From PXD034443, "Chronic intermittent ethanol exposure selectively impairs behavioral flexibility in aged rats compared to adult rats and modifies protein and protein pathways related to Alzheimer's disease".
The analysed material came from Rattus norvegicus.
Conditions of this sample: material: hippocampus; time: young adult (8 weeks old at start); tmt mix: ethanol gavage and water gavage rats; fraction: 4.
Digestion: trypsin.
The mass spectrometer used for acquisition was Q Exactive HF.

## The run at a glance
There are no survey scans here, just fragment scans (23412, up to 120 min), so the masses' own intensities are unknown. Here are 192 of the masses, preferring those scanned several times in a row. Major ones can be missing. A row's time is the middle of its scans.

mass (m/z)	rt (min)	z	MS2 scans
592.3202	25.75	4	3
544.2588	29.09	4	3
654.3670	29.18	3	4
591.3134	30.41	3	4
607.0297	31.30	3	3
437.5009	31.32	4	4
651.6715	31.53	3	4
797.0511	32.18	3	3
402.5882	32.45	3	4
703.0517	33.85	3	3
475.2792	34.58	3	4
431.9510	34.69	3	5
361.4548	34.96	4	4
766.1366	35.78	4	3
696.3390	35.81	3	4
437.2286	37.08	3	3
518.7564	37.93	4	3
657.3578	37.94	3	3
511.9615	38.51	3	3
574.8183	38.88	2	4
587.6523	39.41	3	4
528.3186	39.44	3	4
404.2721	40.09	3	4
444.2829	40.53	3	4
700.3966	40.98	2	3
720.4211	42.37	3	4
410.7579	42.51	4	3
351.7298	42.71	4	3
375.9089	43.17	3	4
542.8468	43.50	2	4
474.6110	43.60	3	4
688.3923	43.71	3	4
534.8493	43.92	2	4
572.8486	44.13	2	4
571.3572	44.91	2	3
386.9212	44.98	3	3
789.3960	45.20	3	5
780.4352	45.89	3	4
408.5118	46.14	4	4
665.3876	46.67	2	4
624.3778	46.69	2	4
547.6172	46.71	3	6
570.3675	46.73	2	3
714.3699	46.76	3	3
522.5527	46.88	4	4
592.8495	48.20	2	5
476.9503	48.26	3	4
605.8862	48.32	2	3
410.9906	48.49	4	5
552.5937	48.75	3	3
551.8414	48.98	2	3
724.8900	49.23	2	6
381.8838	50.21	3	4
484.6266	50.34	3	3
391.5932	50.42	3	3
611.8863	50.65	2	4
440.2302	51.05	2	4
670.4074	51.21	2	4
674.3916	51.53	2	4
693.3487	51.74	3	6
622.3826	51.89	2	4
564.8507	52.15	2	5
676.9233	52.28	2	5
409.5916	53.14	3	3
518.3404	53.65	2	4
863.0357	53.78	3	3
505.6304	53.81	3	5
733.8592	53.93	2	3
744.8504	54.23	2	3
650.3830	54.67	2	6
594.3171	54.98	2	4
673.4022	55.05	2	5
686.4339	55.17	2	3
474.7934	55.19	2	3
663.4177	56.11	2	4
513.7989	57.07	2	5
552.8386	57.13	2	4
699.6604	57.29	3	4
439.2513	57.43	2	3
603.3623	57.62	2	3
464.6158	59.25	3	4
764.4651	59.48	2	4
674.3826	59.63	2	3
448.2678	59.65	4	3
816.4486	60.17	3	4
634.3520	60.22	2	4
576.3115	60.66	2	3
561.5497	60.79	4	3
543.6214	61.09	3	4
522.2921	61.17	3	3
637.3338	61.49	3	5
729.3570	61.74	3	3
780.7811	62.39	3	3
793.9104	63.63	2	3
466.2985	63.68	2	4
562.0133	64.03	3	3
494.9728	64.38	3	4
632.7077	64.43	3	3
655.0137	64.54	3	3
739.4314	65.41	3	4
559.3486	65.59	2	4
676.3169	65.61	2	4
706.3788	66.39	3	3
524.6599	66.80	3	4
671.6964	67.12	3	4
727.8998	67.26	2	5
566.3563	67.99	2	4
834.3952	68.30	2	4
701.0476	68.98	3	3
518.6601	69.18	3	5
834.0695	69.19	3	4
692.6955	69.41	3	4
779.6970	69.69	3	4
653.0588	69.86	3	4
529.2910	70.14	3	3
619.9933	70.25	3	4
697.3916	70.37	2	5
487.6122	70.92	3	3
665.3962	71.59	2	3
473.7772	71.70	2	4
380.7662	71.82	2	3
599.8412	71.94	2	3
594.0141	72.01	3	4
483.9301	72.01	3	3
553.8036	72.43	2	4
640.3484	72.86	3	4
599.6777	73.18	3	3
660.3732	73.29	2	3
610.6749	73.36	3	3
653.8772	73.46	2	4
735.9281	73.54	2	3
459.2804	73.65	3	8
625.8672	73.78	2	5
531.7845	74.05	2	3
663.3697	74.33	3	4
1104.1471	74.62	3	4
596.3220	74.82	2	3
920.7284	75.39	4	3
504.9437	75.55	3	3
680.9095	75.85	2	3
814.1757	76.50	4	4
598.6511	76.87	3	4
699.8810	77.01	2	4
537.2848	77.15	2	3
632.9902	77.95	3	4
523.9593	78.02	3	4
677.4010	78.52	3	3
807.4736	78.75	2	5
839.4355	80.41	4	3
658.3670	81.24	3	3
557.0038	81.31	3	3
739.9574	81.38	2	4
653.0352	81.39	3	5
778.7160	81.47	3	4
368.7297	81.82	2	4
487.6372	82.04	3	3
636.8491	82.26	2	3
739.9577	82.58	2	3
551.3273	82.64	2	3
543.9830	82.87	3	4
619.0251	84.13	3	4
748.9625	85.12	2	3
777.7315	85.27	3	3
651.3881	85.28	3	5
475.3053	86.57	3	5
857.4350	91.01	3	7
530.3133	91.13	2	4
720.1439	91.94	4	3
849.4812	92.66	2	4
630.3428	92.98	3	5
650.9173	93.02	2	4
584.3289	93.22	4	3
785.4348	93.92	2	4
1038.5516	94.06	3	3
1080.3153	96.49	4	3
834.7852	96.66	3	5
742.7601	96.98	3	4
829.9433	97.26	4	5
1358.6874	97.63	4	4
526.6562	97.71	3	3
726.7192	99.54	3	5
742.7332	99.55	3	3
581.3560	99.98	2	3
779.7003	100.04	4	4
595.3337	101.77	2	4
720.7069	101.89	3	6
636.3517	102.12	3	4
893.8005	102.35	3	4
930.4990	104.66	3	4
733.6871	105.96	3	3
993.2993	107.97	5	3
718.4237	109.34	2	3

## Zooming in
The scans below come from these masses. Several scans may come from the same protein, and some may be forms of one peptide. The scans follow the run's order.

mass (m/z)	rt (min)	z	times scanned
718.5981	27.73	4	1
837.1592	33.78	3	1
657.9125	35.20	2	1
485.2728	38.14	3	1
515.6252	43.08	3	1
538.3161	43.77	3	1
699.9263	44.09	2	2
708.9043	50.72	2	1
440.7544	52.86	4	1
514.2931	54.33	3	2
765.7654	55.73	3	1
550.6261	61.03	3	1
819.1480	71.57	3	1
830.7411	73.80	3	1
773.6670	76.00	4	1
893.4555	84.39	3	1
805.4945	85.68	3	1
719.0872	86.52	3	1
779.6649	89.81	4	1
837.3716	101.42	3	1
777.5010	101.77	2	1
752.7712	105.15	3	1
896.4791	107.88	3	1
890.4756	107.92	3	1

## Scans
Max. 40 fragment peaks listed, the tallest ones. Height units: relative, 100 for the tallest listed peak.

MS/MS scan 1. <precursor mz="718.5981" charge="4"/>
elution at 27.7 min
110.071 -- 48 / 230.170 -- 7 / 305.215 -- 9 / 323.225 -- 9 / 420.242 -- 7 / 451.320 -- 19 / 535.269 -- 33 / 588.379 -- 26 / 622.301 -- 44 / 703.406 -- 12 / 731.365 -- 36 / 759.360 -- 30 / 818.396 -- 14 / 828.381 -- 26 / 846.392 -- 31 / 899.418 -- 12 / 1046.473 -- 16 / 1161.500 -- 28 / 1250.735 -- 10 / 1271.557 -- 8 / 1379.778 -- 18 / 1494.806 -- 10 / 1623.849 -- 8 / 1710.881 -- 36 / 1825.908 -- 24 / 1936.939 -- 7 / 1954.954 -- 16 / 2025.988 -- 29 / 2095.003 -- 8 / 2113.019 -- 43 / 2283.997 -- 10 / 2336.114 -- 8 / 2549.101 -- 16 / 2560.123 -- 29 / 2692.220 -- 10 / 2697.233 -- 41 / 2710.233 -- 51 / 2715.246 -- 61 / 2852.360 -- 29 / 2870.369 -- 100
What it could be: {"[TMTpro]-DDSHSAEDSEDEK[TMTpro]DDHK[TMTpro]": "99%"}
Labelled peaks:
m/z 451.320: y1
m/z 588.379: y2
m/z 703.406: y3
m/z 1250.735: y5
m/z 1379.778: y6
m/z 1494.806: y7
m/z 1623.849: y8
m/z 1710.881: y9
m/z 1825.908: y10
m/z 1954.954: y11
m/z 2025.988: y12
m/z 2113.019: y13
m/z 420.242: b1
m/z 535.269: b2
m/z 622.301: b3
m/z 759.360: b4
m/z 846.392: b5
m/z 1046.473: b7
m/z 1161.500: b8
m/z 2283.997: b15
m/z 1936.939: y11-H2O
m/z 2095.003: y13-H2O
m/z 828.381: b5-H2O
m/z 899.418: b6-H2O
m/z 731.365: a4
m/z 818.396: a5
m/z 110.071: immonium H
m/z 305.215: cleaved tag

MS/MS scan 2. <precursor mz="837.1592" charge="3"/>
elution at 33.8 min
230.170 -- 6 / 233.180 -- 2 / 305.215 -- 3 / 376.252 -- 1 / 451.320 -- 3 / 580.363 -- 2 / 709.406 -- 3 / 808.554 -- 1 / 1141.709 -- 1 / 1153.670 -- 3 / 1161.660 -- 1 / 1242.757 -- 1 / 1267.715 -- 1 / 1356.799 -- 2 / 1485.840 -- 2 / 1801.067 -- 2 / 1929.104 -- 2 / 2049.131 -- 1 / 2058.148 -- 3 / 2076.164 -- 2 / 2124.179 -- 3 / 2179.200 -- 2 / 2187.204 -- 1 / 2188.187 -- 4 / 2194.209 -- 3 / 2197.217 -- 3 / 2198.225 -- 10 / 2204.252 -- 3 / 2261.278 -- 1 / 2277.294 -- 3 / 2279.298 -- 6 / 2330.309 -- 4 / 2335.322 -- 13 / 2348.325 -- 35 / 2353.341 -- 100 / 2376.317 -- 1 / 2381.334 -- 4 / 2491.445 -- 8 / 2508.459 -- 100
What it could be: {"[TMTpro]-AK[TMTpro]SEENTK[TMTpro]EEK[TMTpro]": "90%"}
Labelled peaks:
m/z 451.320: y1
m/z 580.363: y2
m/z 709.406: y3
m/z 1141.709: y4
m/z 1242.757: y5
m/z 1356.799: y6
m/z 1485.840: y7
m/z 376.252: b1
m/z 808.554: b2
m/z 1153.670: b5
m/z 1267.715: b6
m/z 1801.067: b8
m/z 305.215: cleaved tag

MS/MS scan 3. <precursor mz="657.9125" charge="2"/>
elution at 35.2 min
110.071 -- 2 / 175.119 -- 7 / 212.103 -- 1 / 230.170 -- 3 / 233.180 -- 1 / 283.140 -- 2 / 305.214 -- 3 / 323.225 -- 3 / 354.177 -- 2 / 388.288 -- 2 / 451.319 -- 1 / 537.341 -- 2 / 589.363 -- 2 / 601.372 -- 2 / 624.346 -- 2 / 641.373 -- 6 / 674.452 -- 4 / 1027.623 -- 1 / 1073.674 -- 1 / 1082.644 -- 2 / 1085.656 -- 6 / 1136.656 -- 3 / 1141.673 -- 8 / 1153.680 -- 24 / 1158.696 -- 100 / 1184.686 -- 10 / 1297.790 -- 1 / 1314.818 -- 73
What it could be: {"LQK[TMTpro]PNAAIR": "90%"}
Labelled peaks:
m/z 175.119: y1
m/z 641.373: y6
m/z 1073.674: y7
m/z 537.341: y7^2+
m/z 601.372: y8^2+
m/z 674.452: b3
m/z 1027.623: b7
m/z 624.346: y6-NH3
m/z 1314.818: precursor
m/z 305.214: cleaved tag

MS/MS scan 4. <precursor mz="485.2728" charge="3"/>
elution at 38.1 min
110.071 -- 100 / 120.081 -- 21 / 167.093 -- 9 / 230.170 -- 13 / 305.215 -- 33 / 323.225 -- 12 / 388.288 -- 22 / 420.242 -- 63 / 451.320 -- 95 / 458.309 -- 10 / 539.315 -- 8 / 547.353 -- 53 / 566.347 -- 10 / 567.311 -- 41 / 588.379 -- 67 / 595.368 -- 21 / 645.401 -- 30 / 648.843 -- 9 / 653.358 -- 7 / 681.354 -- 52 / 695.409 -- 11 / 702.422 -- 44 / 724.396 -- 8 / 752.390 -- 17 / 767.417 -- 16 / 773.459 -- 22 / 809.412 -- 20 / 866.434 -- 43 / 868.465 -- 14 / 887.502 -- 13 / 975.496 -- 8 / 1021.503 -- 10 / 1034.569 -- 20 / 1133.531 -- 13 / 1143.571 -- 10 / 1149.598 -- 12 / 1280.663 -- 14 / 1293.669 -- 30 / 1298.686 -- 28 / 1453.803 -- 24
What it could be: {"[TMTpro]-N[Deamidated]FNAGGHK[TMTpro]": "99%"}
Labelled peaks:
m/z 451.320: y1
m/z 588.379: y2
m/z 645.401: y3
m/z 702.422: y4
m/z 773.459: y5
m/z 887.502: y6
m/z 1034.569: y7
m/z 420.242: b1
m/z 567.311: b2
m/z 681.354: b3
m/z 752.390: b4
m/z 809.412: b5
m/z 866.434: b6
m/z 539.315: a2
m/z 653.358: a3
m/z 724.396: a4
m/z 1453.803: precursor
m/z 110.071: immonium H
m/z 120.081: immonium F
m/z 305.215: cleaved tag

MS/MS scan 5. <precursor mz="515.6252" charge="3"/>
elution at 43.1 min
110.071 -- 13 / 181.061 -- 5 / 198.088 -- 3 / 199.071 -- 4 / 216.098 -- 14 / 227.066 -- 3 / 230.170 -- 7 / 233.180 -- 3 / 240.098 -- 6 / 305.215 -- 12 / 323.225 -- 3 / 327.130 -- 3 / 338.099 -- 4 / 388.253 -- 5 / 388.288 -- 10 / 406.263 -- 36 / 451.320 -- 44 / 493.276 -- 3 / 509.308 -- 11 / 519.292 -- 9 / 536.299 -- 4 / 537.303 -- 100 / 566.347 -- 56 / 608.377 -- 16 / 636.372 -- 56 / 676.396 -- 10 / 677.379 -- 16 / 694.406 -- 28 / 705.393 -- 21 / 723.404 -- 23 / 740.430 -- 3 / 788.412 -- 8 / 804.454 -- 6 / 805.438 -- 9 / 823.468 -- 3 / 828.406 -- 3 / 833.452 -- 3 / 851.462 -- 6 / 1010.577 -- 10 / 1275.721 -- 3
What it could be: {"[TMTpro]-TMVSQQDK[TMTpro]": "99%"}
Labelled peaks:
m/z 451.320: y1
m/z 566.347: y2
m/z 694.406: y3
m/z 406.263: b1
m/z 537.303: b2
m/z 636.372: b3
m/z 723.404: b4
m/z 851.462: b5
m/z 676.396: y3-H2O
m/z 677.379: y3-NH3
m/z 804.454: y4-H2O
m/z 805.438: y4-NH3
m/z 519.292: b2-H2O
m/z 705.393: b4-H2O
m/z 833.452: b5-H2O
m/z 509.308: a2
m/z 608.377: a3
m/z 823.468: a5
m/z 198.088: int. SQ-H2O
m/z 216.098: int. SQ
m/z 305.215: cleaved tag

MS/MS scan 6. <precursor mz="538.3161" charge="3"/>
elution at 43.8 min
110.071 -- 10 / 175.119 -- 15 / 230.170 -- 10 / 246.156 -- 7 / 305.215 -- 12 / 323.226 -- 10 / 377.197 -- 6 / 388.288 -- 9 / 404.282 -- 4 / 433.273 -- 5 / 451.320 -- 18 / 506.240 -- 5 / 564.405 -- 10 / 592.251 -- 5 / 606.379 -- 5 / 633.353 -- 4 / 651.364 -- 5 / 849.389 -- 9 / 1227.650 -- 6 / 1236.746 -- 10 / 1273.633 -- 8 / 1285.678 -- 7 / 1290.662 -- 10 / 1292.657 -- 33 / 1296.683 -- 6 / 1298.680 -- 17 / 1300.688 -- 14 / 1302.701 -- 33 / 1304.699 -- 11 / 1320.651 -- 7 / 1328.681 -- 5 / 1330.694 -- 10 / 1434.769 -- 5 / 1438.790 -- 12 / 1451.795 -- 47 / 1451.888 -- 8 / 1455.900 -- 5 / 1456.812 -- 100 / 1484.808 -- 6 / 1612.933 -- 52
What it could be: {"[TMTpro]-QLK[TMTpro]EEMAR": "90%"}
Labelled peaks:
m/z 175.119: y1
m/z 246.156: y2
m/z 377.197: y3
m/z 506.240: y4
m/z 433.273: b1
m/z 1236.746: b5
m/z 1612.933: precursor
m/z 305.215: cleaved tag

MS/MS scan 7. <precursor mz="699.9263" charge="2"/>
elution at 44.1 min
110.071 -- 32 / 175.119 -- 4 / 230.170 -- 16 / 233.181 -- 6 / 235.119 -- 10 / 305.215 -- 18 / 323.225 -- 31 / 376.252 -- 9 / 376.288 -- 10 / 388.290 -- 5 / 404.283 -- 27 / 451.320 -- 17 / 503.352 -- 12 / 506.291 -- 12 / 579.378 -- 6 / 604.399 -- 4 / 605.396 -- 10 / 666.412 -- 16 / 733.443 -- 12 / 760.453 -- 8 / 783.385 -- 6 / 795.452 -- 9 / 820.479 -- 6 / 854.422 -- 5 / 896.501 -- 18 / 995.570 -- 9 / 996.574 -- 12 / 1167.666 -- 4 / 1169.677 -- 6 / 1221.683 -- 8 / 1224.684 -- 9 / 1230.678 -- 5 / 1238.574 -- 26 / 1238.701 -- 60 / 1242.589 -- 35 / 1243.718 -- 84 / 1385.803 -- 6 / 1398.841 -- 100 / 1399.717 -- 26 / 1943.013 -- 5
What it could be: {"[TMTpro]-VVTESQK[TMTpro]": "99%"}
Labelled peaks:
m/z 451.320: y1
m/z 579.378: y2
m/z 666.412: y3
m/z 795.452: y4
m/z 896.501: y5
m/z 995.570: y6
m/z 404.283: b1
m/z 503.352: b2
m/z 604.399: b3
m/z 733.443: b4
m/z 820.479: b5
m/z 376.288: a1
m/z 1398.841: precursor
m/z 305.215: cleaved tag
m/z 996.574: y6 isotope

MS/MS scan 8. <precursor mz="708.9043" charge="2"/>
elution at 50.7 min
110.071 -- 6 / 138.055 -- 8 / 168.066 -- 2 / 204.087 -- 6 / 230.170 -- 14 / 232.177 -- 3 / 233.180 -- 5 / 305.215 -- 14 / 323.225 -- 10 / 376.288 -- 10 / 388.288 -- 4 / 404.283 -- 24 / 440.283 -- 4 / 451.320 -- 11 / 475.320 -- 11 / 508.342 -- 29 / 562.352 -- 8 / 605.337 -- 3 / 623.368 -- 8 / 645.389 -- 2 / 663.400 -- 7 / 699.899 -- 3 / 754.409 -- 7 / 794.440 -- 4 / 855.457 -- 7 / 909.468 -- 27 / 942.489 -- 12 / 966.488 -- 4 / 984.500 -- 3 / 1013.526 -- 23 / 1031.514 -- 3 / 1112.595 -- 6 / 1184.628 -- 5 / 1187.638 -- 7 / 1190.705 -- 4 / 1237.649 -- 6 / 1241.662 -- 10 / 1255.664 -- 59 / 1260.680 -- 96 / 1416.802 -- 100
What it could be: {"[TMTpro]-VASTMDGK[TMTpro]": "99%"}
Labelled peaks:
m/z 451.320: y1
m/z 508.342: y2
m/z 623.368: y3
m/z 754.409: y4
m/z 855.457: y5
m/z 942.489: y6
m/z 1013.526: y7
m/z 404.283: b1
m/z 475.320: b2
m/z 562.352: b3
m/z 663.400: b4
m/z 794.440: b5
m/z 909.468: b6
m/z 966.488: b7
m/z 645.389: b4-H2O
m/z 376.288: a1
m/z 699.899: precursor-H2O^2+
m/z 1416.802: precursor
m/z 305.215: cleaved tag

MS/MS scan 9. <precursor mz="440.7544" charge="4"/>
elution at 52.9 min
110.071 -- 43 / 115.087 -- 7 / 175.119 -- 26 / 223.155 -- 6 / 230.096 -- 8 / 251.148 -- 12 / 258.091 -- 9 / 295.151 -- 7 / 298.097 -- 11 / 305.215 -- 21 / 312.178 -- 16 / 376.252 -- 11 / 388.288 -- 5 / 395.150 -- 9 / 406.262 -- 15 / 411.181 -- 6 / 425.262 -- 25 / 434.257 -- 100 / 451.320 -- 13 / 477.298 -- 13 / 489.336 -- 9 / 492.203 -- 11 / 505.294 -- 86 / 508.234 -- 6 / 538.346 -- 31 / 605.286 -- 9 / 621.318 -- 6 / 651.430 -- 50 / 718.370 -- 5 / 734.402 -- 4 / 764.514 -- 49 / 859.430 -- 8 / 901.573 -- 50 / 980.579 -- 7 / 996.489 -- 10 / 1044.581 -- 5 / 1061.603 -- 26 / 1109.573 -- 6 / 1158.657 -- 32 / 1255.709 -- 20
What it could be: {"[TMTpro]-EAPPC[Carbamidomethyl]HLLIIHR": "99%"}
Labelled peaks:
m/z 175.119: y1
m/z 312.178: y2
m/z 425.262: y3
m/z 538.346: y4
m/z 651.430: y5
m/z 764.514: y6
m/z 901.573: y7
m/z 1061.603: y8
m/z 1158.657: y9
m/z 1255.709: y10
m/z 434.257: b1
m/z 505.294: b2
m/z 859.430: b5
m/z 996.489: b6
m/z 1109.573: b7
m/z 295.151: y2-NH3
m/z 1044.581: y8-NH3
m/z 406.262: a1
m/z 477.298: a2
m/z 223.155: int. HL-CO
m/z 230.096: int. PC[Carbamidomethyl]-CO
m/z 251.148: int. HL
m/z 258.091: int. PC[Carbamidomethyl]
m/z 298.097: int. C[Carbamidomethyl]H
m/z 395.150: int. PC[Carbamidomethyl]H
m/z 411.181: int. C[Carbamidomethyl]HL
m/z 492.203: int. PPC[Carbamidomethyl]H
m/z 508.234: int. PC[Carbamidomethyl]HL
m/z 605.286: int. PPC[Carbamidomethyl]HL
m/z 621.318: int. PC[Carbamidomethyl]HLL
m/z 718.370: int. PPC[Carbamidomethyl]HLL
m/z 734.402: int. PC[Carbamidomethyl]HLLI
m/z 110.071: immonium H
m/z 305.215: cleaved tag

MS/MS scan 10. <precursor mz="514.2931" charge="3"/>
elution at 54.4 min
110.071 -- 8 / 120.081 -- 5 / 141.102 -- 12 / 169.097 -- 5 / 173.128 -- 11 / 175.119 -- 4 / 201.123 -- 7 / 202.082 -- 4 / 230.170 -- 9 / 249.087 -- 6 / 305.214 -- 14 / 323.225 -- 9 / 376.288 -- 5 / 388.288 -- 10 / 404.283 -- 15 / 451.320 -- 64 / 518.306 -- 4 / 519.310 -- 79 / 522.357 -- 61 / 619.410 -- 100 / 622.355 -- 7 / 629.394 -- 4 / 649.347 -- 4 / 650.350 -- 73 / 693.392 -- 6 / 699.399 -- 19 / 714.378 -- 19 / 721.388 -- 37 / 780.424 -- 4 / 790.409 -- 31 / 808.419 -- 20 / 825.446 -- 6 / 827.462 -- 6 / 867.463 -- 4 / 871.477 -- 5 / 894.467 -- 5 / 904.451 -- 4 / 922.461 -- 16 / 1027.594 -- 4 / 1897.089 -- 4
What it could be: {"[TMTpro]-VDMASNPAK[TMTpro]": "99%"}
Labelled peaks:
m/z 451.320: y1
m/z 522.357: y2
m/z 619.410: y3
m/z 404.283: b1
m/z 519.310: b2
m/z 650.350: b3
m/z 721.388: b4
m/z 808.419: b5
m/z 922.461: b6
m/z 790.409: b5-H2O
m/z 904.451: b6-H2O
m/z 376.288: a1
m/z 622.355: a3
m/z 693.392: a4
m/z 780.424: a5
m/z 894.467: a6
m/z 141.102: int. PA-CO
m/z 169.097: int. PA
m/z 202.082: int. SN
m/z 305.214: cleaved tag

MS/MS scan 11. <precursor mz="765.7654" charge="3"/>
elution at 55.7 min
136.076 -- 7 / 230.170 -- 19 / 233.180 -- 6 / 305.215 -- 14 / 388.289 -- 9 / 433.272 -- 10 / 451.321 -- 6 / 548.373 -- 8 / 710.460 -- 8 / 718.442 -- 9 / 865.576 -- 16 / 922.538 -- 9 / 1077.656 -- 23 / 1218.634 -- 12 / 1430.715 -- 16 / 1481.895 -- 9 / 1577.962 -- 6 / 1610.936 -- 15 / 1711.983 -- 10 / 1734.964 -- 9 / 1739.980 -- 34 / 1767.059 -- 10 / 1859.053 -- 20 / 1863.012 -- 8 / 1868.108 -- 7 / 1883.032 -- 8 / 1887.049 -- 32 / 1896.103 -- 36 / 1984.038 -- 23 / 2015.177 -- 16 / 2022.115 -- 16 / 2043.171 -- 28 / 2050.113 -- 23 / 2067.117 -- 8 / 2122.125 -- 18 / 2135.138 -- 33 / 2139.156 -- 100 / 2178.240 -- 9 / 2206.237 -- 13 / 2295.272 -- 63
What it could be: {"[TMTpro]-QK[TMTpro]PDK[TMTpro]QEEFYA": "99%"}
Labelled peaks:
m/z 1218.634: y7
m/z 1430.715: y9
m/z 1863.012: y10
m/z 433.272: b1
m/z 865.576: b2
m/z 1077.656: b4
m/z 1767.059: b7
m/z 1896.103: b8
m/z 2043.171: b9
m/z 2206.237: b10
m/z 1868.108: a8
m/z 2015.177: a9
m/z 2178.240: a10
m/z 2295.272: precursor
m/z 136.076: immonium Y
m/z 305.215: cleaved tag

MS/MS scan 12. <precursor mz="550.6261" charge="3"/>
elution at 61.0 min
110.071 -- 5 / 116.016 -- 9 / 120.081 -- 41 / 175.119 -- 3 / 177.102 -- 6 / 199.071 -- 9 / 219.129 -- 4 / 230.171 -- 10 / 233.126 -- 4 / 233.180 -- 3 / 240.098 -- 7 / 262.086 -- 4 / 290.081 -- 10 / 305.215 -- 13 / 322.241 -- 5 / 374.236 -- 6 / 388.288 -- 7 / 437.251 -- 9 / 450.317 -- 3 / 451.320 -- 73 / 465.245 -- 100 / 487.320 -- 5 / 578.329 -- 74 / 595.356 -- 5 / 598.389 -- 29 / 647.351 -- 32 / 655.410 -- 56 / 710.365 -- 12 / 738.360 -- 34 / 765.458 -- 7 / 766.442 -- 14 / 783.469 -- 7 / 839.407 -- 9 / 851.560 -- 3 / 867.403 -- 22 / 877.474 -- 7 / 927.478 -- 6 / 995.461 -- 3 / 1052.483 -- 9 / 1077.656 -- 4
What it could be: {"[TMTpro]-C[Carbamidomethyl]IC[Carbamidomethyl]EQGFK[TMTpro]": "99%"}
Labelled peaks:
m/z 451.320: y1
m/z 598.389: y2
m/z 655.410: y3
m/z 783.469: y4
m/z 465.245: b1
m/z 578.329: b2
m/z 738.360: b3
m/z 867.403: b4
m/z 995.461: b5
m/z 1052.483: b6
m/z 765.458: y4-H2O
m/z 766.442: y4-NH3
m/z 437.251: a1
m/z 710.365: a3
m/z 839.407: a4
m/z 262.086: int. C[Carbamidomethyl]E-CO
m/z 290.081: int. C[Carbamidomethyl]E
m/z 120.081: immonium F
m/z 305.215: cleaved tag

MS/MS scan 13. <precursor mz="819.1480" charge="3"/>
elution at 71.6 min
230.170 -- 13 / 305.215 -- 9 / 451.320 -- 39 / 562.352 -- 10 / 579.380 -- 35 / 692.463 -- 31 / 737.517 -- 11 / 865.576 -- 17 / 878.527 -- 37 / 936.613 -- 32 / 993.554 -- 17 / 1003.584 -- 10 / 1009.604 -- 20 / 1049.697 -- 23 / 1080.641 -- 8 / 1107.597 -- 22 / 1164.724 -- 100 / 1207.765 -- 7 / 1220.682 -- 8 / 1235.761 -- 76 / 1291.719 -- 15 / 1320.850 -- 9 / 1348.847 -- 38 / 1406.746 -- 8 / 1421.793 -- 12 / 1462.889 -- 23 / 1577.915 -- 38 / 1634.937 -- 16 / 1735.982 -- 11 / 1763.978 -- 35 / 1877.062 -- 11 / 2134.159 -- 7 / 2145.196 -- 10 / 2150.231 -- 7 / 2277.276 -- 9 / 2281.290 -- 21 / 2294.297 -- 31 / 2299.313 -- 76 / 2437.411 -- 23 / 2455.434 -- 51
What it could be: {"[TMTpro]-K[TMTpro]GAAIDALNDGELQK[TMTpro]": "99%"}
Labelled peaks:
m/z 451.320: y1
m/z 579.380: y2
m/z 692.463: y3
m/z 878.527: y5
m/z 993.554: y6
m/z 1107.597: y7
m/z 1220.682: y8
m/z 1291.719: y9
m/z 1406.746: y10
m/z 737.517: b1
m/z 865.576: b3
m/z 936.613: b4
m/z 1049.697: b5
m/z 1164.724: b6
m/z 1235.761: b7
m/z 1348.847: b8
m/z 1462.889: b9
m/z 1577.915: b10
m/z 1634.937: b11
m/z 1763.978: b12
m/z 1877.062: b13
m/z 562.352: y2-NH3
m/z 1207.765: a7
m/z 1320.850: a8
m/z 1735.982: a12
m/z 2455.434: precursor
m/z 305.215: cleaved tag

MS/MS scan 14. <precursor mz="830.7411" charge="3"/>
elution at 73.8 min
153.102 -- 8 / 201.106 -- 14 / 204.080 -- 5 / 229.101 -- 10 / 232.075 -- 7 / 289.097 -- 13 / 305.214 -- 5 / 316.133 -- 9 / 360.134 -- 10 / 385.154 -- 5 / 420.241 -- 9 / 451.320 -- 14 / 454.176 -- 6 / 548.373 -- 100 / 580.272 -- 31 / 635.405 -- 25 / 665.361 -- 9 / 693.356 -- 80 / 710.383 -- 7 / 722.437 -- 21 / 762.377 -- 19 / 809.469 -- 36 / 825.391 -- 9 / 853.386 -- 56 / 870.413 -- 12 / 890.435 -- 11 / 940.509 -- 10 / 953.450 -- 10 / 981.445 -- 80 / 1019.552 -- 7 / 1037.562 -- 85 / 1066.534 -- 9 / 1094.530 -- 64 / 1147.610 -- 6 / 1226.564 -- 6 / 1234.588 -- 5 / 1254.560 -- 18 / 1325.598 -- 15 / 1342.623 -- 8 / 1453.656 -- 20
What it could be: {"[TMTpro]-DC[Carbamidomethyl]LC[Carbamidomethyl]QLC[Carbamidomethyl]AQPMSSSPK[TMTpro]": "99%"}
Labelled peaks:
m/z 451.320: y1
m/z 548.373: y2
m/z 635.405: y3
m/z 722.437: y4
m/z 809.469: y5
m/z 940.509: y6
m/z 1037.562: y7
m/z 420.241: b1
m/z 580.272: b2
m/z 693.356: b3
m/z 853.386: b4
m/z 981.445: b5
m/z 1094.530: b6
m/z 1254.560: b7
m/z 1325.598: b8
m/z 1453.656: b9
m/z 1019.552: y7-H2O
m/z 1147.610: y8-H2O
m/z 890.435: y13-H2O^2+
m/z 665.361: a3
m/z 825.391: a4
m/z 953.450: a5
m/z 1066.534: a6
m/z 1226.564: a7
m/z 201.106: int. PM-CO
m/z 204.080: int. C[Carbamidomethyl]A-CO
m/z 229.101: int. PM
m/z 232.075: int. C[Carbamidomethyl]A
m/z 289.097: int. C[Carbamidomethyl]Q
m/z 316.133: int. PMS
m/z 360.134: int. C[Carbamidomethyl]AQ
m/z 305.214: cleaved tag

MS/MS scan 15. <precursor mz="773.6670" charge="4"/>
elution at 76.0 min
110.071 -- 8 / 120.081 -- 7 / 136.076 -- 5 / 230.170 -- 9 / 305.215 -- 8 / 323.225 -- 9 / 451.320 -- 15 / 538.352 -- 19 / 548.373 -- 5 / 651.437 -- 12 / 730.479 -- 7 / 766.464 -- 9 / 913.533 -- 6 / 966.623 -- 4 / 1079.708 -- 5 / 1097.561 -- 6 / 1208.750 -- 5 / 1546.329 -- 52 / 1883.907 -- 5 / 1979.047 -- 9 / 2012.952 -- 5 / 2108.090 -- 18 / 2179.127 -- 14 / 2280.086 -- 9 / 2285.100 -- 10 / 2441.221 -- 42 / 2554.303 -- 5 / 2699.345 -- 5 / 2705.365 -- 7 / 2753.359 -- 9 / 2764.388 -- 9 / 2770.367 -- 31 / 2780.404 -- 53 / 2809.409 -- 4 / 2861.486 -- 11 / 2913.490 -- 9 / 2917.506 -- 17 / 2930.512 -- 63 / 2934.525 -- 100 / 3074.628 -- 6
What it could be: {"[TMTpro]-K[TMTpro]QTIENSQGAYQEAFDISK[TMTpro] + a sodium ion in place of a proton (+21.982 Da) (site open)": "90%"}
Labelled peaks:
m/z 451.320: y1
m/z 538.352: y2
m/z 651.437: y3
m/z 766.464: y4
m/z 913.533: y5
m/z 1883.907: y14
m/z 2012.952: y15
m/z 966.623: b3
m/z 1079.708: b4
m/z 1208.750: b5
m/z 2108.090: b13
m/z 2179.127: b14
m/z 2441.221: b16
m/z 2554.303: b17
m/z 1546.329: precursor^2+
m/z 120.081: immonium F
m/z 136.076: immonium Y
m/z 305.215: cleaved tag

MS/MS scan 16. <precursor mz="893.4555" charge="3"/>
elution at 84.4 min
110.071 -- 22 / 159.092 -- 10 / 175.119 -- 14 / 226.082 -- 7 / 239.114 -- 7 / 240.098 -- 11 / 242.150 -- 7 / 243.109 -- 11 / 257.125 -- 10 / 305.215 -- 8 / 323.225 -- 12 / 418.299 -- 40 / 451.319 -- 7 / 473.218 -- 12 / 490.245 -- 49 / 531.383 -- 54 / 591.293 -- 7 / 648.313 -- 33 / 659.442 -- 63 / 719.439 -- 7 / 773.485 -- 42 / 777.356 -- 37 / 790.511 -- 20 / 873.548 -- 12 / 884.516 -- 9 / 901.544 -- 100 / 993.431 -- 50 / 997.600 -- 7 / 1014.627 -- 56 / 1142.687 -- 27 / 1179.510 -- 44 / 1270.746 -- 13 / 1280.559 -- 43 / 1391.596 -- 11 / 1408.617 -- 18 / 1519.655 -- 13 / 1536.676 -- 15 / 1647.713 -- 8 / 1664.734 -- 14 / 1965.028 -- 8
What it could be: {"[TMTpro]-LLQNQIQQQTWTDEGTPSMR": "99%"}
Labelled peaks:
m/z 175.119: y1
m/z 490.245: y4
m/z 591.293: y5
m/z 648.313: y6
m/z 777.356: y7
m/z 993.431: y9
m/z 1179.510: y10
m/z 1280.559: y11
m/z 1408.617: y12
m/z 1536.676: y13
m/z 1664.734: y14
m/z 418.299: b1
m/z 531.383: b2
m/z 659.442: b3
m/z 773.485: b4
m/z 901.544: b5
m/z 1014.627: b6
m/z 1142.687: b7
m/z 1270.746: b8
m/z 473.218: y4-NH3
m/z 1391.596: y12-NH3
m/z 1519.655: y13-NH3
m/z 1647.713: y14-NH3
m/z 884.516: b5-NH3
m/z 997.600: b6-NH3
m/z 873.548: a5
m/z 242.150: int. LQ
m/z 243.109: int. QN
m/z 257.125: int. QQ
m/z 159.092: immonium W
m/z 305.215: cleaved tag

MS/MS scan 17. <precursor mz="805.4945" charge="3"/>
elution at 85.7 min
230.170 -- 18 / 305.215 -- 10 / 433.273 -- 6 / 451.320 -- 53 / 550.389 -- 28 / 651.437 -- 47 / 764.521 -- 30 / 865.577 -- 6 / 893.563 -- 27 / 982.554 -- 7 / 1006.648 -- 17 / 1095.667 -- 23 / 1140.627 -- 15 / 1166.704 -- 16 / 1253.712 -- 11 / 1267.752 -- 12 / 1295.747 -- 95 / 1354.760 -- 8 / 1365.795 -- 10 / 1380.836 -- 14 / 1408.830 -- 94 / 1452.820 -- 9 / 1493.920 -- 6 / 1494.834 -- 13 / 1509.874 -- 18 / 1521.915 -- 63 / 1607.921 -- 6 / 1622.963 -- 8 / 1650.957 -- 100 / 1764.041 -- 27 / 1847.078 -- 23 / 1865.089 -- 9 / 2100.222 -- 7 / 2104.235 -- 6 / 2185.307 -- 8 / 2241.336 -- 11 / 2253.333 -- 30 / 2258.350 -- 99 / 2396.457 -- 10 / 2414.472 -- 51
What it could be: {"[TMTpro]-QK[TMTpro]TEAELLELTVK[TMTpro]": "99%"}
Labelled peaks:
m/z 451.320: y1
m/z 550.389: y2
m/z 651.437: y3
m/z 764.521: y4
m/z 893.563: y5
m/z 1006.648: y6
m/z 433.273: b1
m/z 865.577: b2
m/z 1095.667: b4
m/z 1166.704: b5
m/z 1295.747: b6
m/z 1408.830: b7
m/z 1521.915: b8
m/z 1650.957: b9
m/z 1764.041: b10
m/z 1865.089: b11
m/z 1847.078: b11-H2O
m/z 1267.752: a6
m/z 1380.836: a7
m/z 1493.920: a8
m/z 1622.963: a9
m/z 2414.472: precursor
m/z 305.215: cleaved tag

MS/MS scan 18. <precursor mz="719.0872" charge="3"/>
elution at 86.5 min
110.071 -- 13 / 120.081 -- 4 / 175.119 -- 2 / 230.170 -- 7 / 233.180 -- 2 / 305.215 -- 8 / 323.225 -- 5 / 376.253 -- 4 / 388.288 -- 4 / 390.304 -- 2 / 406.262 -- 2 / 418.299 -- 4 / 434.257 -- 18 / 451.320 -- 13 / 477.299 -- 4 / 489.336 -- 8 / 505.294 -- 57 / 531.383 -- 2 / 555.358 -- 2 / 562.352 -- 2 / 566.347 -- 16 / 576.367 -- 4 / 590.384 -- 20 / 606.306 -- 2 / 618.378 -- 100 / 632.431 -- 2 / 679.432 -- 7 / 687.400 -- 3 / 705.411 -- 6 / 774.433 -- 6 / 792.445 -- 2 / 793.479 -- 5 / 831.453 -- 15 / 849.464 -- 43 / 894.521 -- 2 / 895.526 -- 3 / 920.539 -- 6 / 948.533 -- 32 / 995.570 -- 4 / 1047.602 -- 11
What it could be: {"[TMTpro]-AISESGVVLTTNLDK[TMTpro]": "99%"}
Labelled peaks:
m/z 451.320: y1
m/z 566.347: y2
m/z 679.432: y3
m/z 793.479: y4
m/z 894.521: y5
m/z 995.570: y6
m/z 376.253: b1
m/z 489.336: b2
m/z 576.367: b3
m/z 705.411: b4
m/z 792.445: b5
m/z 849.464: b6
m/z 948.533: b7
m/z 1047.602: b8
m/z 687.400: b4-H2O
m/z 774.433: b5-H2O
m/z 831.453: b6-H2O
m/z 920.539: a7
m/z 305.215: cleaved tag

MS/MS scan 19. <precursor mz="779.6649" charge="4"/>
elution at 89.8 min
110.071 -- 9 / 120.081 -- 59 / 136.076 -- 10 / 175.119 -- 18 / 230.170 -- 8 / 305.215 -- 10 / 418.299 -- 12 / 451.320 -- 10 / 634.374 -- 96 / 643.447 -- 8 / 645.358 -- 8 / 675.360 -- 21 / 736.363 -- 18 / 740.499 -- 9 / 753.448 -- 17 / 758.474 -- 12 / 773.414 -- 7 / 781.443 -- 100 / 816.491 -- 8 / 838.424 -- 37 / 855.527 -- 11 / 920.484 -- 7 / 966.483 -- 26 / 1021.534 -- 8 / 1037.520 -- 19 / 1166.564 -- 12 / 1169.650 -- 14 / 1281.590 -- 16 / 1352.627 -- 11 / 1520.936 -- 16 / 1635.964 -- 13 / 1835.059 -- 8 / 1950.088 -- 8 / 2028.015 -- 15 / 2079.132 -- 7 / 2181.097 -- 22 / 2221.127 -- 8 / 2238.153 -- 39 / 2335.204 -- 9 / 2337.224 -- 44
What it could be: {"[TMTpro]-LTDFPPIK[TMTpro]DQADEAQYC[Carbamidomethyl]QLVR": "99%"}
Labelled peaks:
m/z 175.119: y1
m/z 675.360: y5
m/z 838.424: y6
m/z 966.483: y7
m/z 1037.520: y8
m/z 1166.564: y9
m/z 1281.590: y10
m/z 1352.627: y11
m/z 2028.015: y14
m/z 2238.153: y16
m/z 2335.204: y17
m/z 418.299: b1
m/z 634.374: b3
m/z 781.443: b4
m/z 1520.936: b8
m/z 1635.964: b9
m/z 1835.059: b11
m/z 1950.088: b12
m/z 2079.132: b13
m/z 2221.127: y16-NH3
m/z 753.448: a4
m/z 643.447: int. PIK[TMTpro]
m/z 740.499: int. PPIK[TMTpro]
m/z 758.474: int. PIK[TMTpro]D
m/z 855.527: int. PPIK[TMTpro]D
m/z 120.081: immonium F
m/z 136.076: immonium Y
m/z 305.215: cleaved tag

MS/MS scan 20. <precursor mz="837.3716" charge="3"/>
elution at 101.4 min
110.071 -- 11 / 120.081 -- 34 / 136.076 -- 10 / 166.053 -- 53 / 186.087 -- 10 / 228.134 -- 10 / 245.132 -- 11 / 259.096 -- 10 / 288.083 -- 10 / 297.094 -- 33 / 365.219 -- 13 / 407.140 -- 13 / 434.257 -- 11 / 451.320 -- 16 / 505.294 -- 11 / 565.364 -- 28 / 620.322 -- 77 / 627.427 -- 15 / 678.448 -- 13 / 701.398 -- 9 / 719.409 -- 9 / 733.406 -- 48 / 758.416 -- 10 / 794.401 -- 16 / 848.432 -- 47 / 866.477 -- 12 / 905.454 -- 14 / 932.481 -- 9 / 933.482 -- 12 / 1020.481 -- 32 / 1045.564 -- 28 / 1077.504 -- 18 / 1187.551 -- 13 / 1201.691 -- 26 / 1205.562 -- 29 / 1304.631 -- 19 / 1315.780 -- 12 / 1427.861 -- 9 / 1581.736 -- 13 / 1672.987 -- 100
What it could be: no reliable match

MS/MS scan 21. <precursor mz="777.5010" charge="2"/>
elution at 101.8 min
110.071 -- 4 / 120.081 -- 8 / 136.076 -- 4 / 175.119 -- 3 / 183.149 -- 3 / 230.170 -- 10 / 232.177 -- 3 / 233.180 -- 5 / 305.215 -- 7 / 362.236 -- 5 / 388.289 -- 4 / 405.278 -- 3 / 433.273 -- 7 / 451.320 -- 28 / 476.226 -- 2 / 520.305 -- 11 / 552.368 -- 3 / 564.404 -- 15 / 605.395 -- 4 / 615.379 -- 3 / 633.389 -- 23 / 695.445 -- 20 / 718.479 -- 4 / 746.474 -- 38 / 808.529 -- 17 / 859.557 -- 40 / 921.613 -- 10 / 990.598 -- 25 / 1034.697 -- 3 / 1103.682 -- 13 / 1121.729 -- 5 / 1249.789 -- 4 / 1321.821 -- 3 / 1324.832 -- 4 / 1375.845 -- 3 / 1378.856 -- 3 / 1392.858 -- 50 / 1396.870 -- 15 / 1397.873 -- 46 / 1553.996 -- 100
What it could be: {"[TMTpro]-GASLLLMLK[TMTpro]": "99%"}
Labelled peaks:
m/z 451.320: y1
m/z 564.404: y2
m/z 695.445: y3
m/z 808.529: y4
m/z 921.613: y5
m/z 1034.697: y6
m/z 1121.729: y7
m/z 362.236: b1
m/z 433.273: b2
m/z 520.305: b3
m/z 633.389: b4
m/z 746.474: b5
m/z 859.557: b6
m/z 990.598: b7
m/z 1103.682: b8
m/z 552.368: y7-H2O^2+
m/z 615.379: b4-H2O
m/z 405.278: a2
m/z 605.395: a4
m/z 718.479: a5
m/z 1553.996: precursor
m/z 305.215: cleaved tag

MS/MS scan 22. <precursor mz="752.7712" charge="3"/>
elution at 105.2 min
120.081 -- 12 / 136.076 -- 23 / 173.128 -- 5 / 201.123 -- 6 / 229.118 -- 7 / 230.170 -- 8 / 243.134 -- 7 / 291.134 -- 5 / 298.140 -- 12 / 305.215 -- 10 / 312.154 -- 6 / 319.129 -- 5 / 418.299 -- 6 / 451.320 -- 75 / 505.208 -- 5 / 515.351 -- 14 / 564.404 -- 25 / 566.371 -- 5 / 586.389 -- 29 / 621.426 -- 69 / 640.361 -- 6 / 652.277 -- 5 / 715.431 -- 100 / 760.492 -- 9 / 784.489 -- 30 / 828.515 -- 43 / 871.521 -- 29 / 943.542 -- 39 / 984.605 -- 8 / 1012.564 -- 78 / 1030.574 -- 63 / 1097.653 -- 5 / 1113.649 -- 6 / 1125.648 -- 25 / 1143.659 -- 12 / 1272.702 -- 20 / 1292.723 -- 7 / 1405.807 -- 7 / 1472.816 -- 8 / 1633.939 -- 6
What it could be: {"[TMTpro]-PLAEIDSIELSYGIK[TMTpro]": "99%"}
Labelled peaks:
m/z 451.320: y1
m/z 564.404: y2
m/z 621.426: y3
m/z 784.489: y4
m/z 871.521: y5
m/z 984.605: y6
m/z 1113.649: y7
m/z 515.351: b2
m/z 586.389: b3
m/z 715.431: b4
m/z 828.515: b5
m/z 943.542: b6
m/z 1030.574: b7
m/z 1143.659: b8
m/z 1272.702: b9
m/z 1472.816: b11
m/z 1012.564: b7-H2O
m/z 1125.648: b8-H2O
m/z 173.128: int. SI-CO
m/z 201.123: int. SI
m/z 229.118: int. ID
m/z 243.134: int. EI
m/z 136.076: immonium Y
m/z 305.215: cleaved tag

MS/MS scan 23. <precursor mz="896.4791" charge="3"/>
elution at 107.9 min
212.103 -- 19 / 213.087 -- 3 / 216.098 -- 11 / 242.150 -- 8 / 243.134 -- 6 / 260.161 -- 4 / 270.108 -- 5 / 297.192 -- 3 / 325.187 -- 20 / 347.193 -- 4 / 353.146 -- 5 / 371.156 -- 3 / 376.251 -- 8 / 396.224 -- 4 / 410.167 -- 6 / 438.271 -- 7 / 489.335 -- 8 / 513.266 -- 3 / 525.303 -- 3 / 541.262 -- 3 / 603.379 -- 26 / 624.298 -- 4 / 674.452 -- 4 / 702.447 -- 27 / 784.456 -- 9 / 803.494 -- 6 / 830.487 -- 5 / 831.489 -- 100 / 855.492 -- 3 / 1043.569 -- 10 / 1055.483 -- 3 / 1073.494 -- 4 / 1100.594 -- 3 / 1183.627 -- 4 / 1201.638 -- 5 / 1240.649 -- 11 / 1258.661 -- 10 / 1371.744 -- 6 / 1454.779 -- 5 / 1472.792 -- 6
What it could be: {"[TMTpro]-ALNVEPDGTGLTC[Carbamidomethyl]SLAPNILSQL": "99%"}
Labelled peaks:
m/z 260.161: y2
m/z 347.193: y3
m/z 784.456: y7
m/z 855.492: y8
m/z 376.251: b1
m/z 489.335: b2
m/z 603.379: b3
m/z 702.447: b4
m/z 831.489: b5
m/z 1043.569: b7
m/z 1100.594: b8
m/z 1201.638: b9
m/z 1258.661: b10
m/z 1371.744: b11
m/z 1472.792: b12
m/z 242.150: y2-H2O
m/z 243.134: y2-NH3
m/z 1183.627: b9-H2O
m/z 1240.649: b10-H2O
m/z 1454.779: b12-H2O
m/z 674.452: a4
m/z 803.494: a5
m/z 212.103: int. PN
m/z 213.087: int. PD
m/z 216.098: int. SQ
m/z 270.108: int. PDG
m/z 325.187: int. PNI
m/z 371.156: int. PDGT
m/z 396.224: int. LAPN
m/z 438.271: int. PNIL
m/z 525.303: int. PNILS
m/z 541.262: int. PDGTGL

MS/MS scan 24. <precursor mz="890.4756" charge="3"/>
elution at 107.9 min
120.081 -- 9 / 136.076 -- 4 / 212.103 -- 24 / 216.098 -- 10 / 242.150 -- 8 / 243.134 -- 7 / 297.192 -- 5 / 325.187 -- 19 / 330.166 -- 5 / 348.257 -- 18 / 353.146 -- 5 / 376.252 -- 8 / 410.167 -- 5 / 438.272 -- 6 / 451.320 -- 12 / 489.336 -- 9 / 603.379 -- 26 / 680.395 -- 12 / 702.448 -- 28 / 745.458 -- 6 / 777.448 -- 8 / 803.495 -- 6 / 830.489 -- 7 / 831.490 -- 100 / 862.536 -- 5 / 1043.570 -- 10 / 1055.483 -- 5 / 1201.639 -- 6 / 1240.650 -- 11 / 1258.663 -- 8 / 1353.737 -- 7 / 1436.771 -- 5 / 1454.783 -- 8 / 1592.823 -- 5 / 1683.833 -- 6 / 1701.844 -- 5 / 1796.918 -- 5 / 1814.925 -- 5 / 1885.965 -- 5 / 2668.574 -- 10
What it could be: none found

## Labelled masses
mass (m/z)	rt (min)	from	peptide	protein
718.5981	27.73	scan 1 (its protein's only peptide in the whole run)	[TMTpro]-DDSHSAEDSEDEK[TMTpro]DDHK[TMTpro]	Nucks1 (rests on one peptide)
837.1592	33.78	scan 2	[TMTpro]-AK[TMTpro]SEENTK[TMTpro]EEK[TMTpro]	St13
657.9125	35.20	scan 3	LQK[TMTpro]PNAAIR	St13
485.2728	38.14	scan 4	[TMTpro]-N[Deamidated]FNAGGHK[TMTpro]	Vdac3
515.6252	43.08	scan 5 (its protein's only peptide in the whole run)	[TMTpro]-TMVSQQDK[TMTpro]	Abcd3 (rests on one peptide)
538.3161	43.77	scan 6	[TMTpro]-QLK[TMTpro]EEMAR	Prph
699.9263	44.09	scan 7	[TMTpro]-VVTESQK[TMTpro]	Prph
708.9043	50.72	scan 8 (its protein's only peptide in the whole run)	[TMTpro]-VASTMDGK[TMTpro]	Erbin (rests on one peptide)
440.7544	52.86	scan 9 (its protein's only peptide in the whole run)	[TMTpro]-EAPPC[Carbamidomethyl]HLLIIHR	Ksr2 (rests on one peptide)
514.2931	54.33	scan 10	[TMTpro]-VDMASNPAK[TMTpro]	Tnc
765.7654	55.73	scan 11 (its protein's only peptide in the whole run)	[TMTpro]-QK[TMTpro]PDK[TMTpro]QEEFYA	Sdc3 (rests on one peptide)
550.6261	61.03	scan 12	[TMTpro]-C[Carbamidomethyl]IC[Carbamidomethyl]EQGFK[TMTpro]	Tnc
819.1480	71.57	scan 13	[TMTpro]-K[TMTpro]GAAIDALNDGELQK[TMTpro]	St13
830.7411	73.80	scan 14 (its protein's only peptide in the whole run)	[TMTpro]-DC[Carbamidomethyl]LC[Carbamidomethyl]QLC[Carbamidomethyl]AQPMSSSPK[TMTpro]	Ablim1 (rests on one peptide)
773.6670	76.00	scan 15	[TMTpro]-K[TMTpro]QTIENSQGAYQEAFDISK[TMTpro] plus a sodium ion in place of a proton (+21.982 Da), site not determined	Ywhaq
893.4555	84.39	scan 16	[TMTpro]-LLQNQIQQQTWTDEGTPSMR	Lnpep
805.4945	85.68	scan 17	[TMTpro]-QK[TMTpro]TEAELLELTVK[TMTpro]	Ces1c
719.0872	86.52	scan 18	[TMTpro]-AISESGVVLTTNLDK[TMTpro]	Ces1c
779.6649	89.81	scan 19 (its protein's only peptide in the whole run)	[TMTpro]-LTDFPPIK[TMTpro]DQADEAQYC[Carbamidomethyl]QLVR	Bckdk (rests on one peptide)
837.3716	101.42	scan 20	unknown	-
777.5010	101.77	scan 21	[TMTpro]-GASLLLMLK[TMTpro]	Lnpep
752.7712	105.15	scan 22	[TMTpro]-PLAEIDSIELSYGIK[TMTpro]	Tnc
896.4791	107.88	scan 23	[TMTpro]-ALNVEPDGTGLTC[Carbamidomethyl]SLAPNILSQL	Prdx5
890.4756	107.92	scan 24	unknown	-

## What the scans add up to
- Scans 2, 3 and 13: 3 peptides of Hsc70-interacting protein (St13, P50503). These scans cover residues 49-59, 117-131 and 160-168 of its 368 residues.
- Scans 6 and 7: 2 peptides of Peripherin (Prph, P21807). These scans cover residues 364-371 and 448-454 of its 468 residues.
- Scans 10, 12 and 22: 3 peptides of Tenascin (Tnc, A0A8I6ARC1). These scans cover residues 454-461, 826-840 and 878-886 of its 2202 residues.
- Scans 16 and 21: 2 peptides of Leucyl-cystinyl aminopeptidase (Lnpep, P97629). These scans cover residues 552-560 and 798-817 of its 1025 residues.
- Scans 17 and 18: 2 peptides of Carboxylesterase 1C (Ces1c, P10959). These scans cover residues 243-257 and 287-299 of its 549 residues.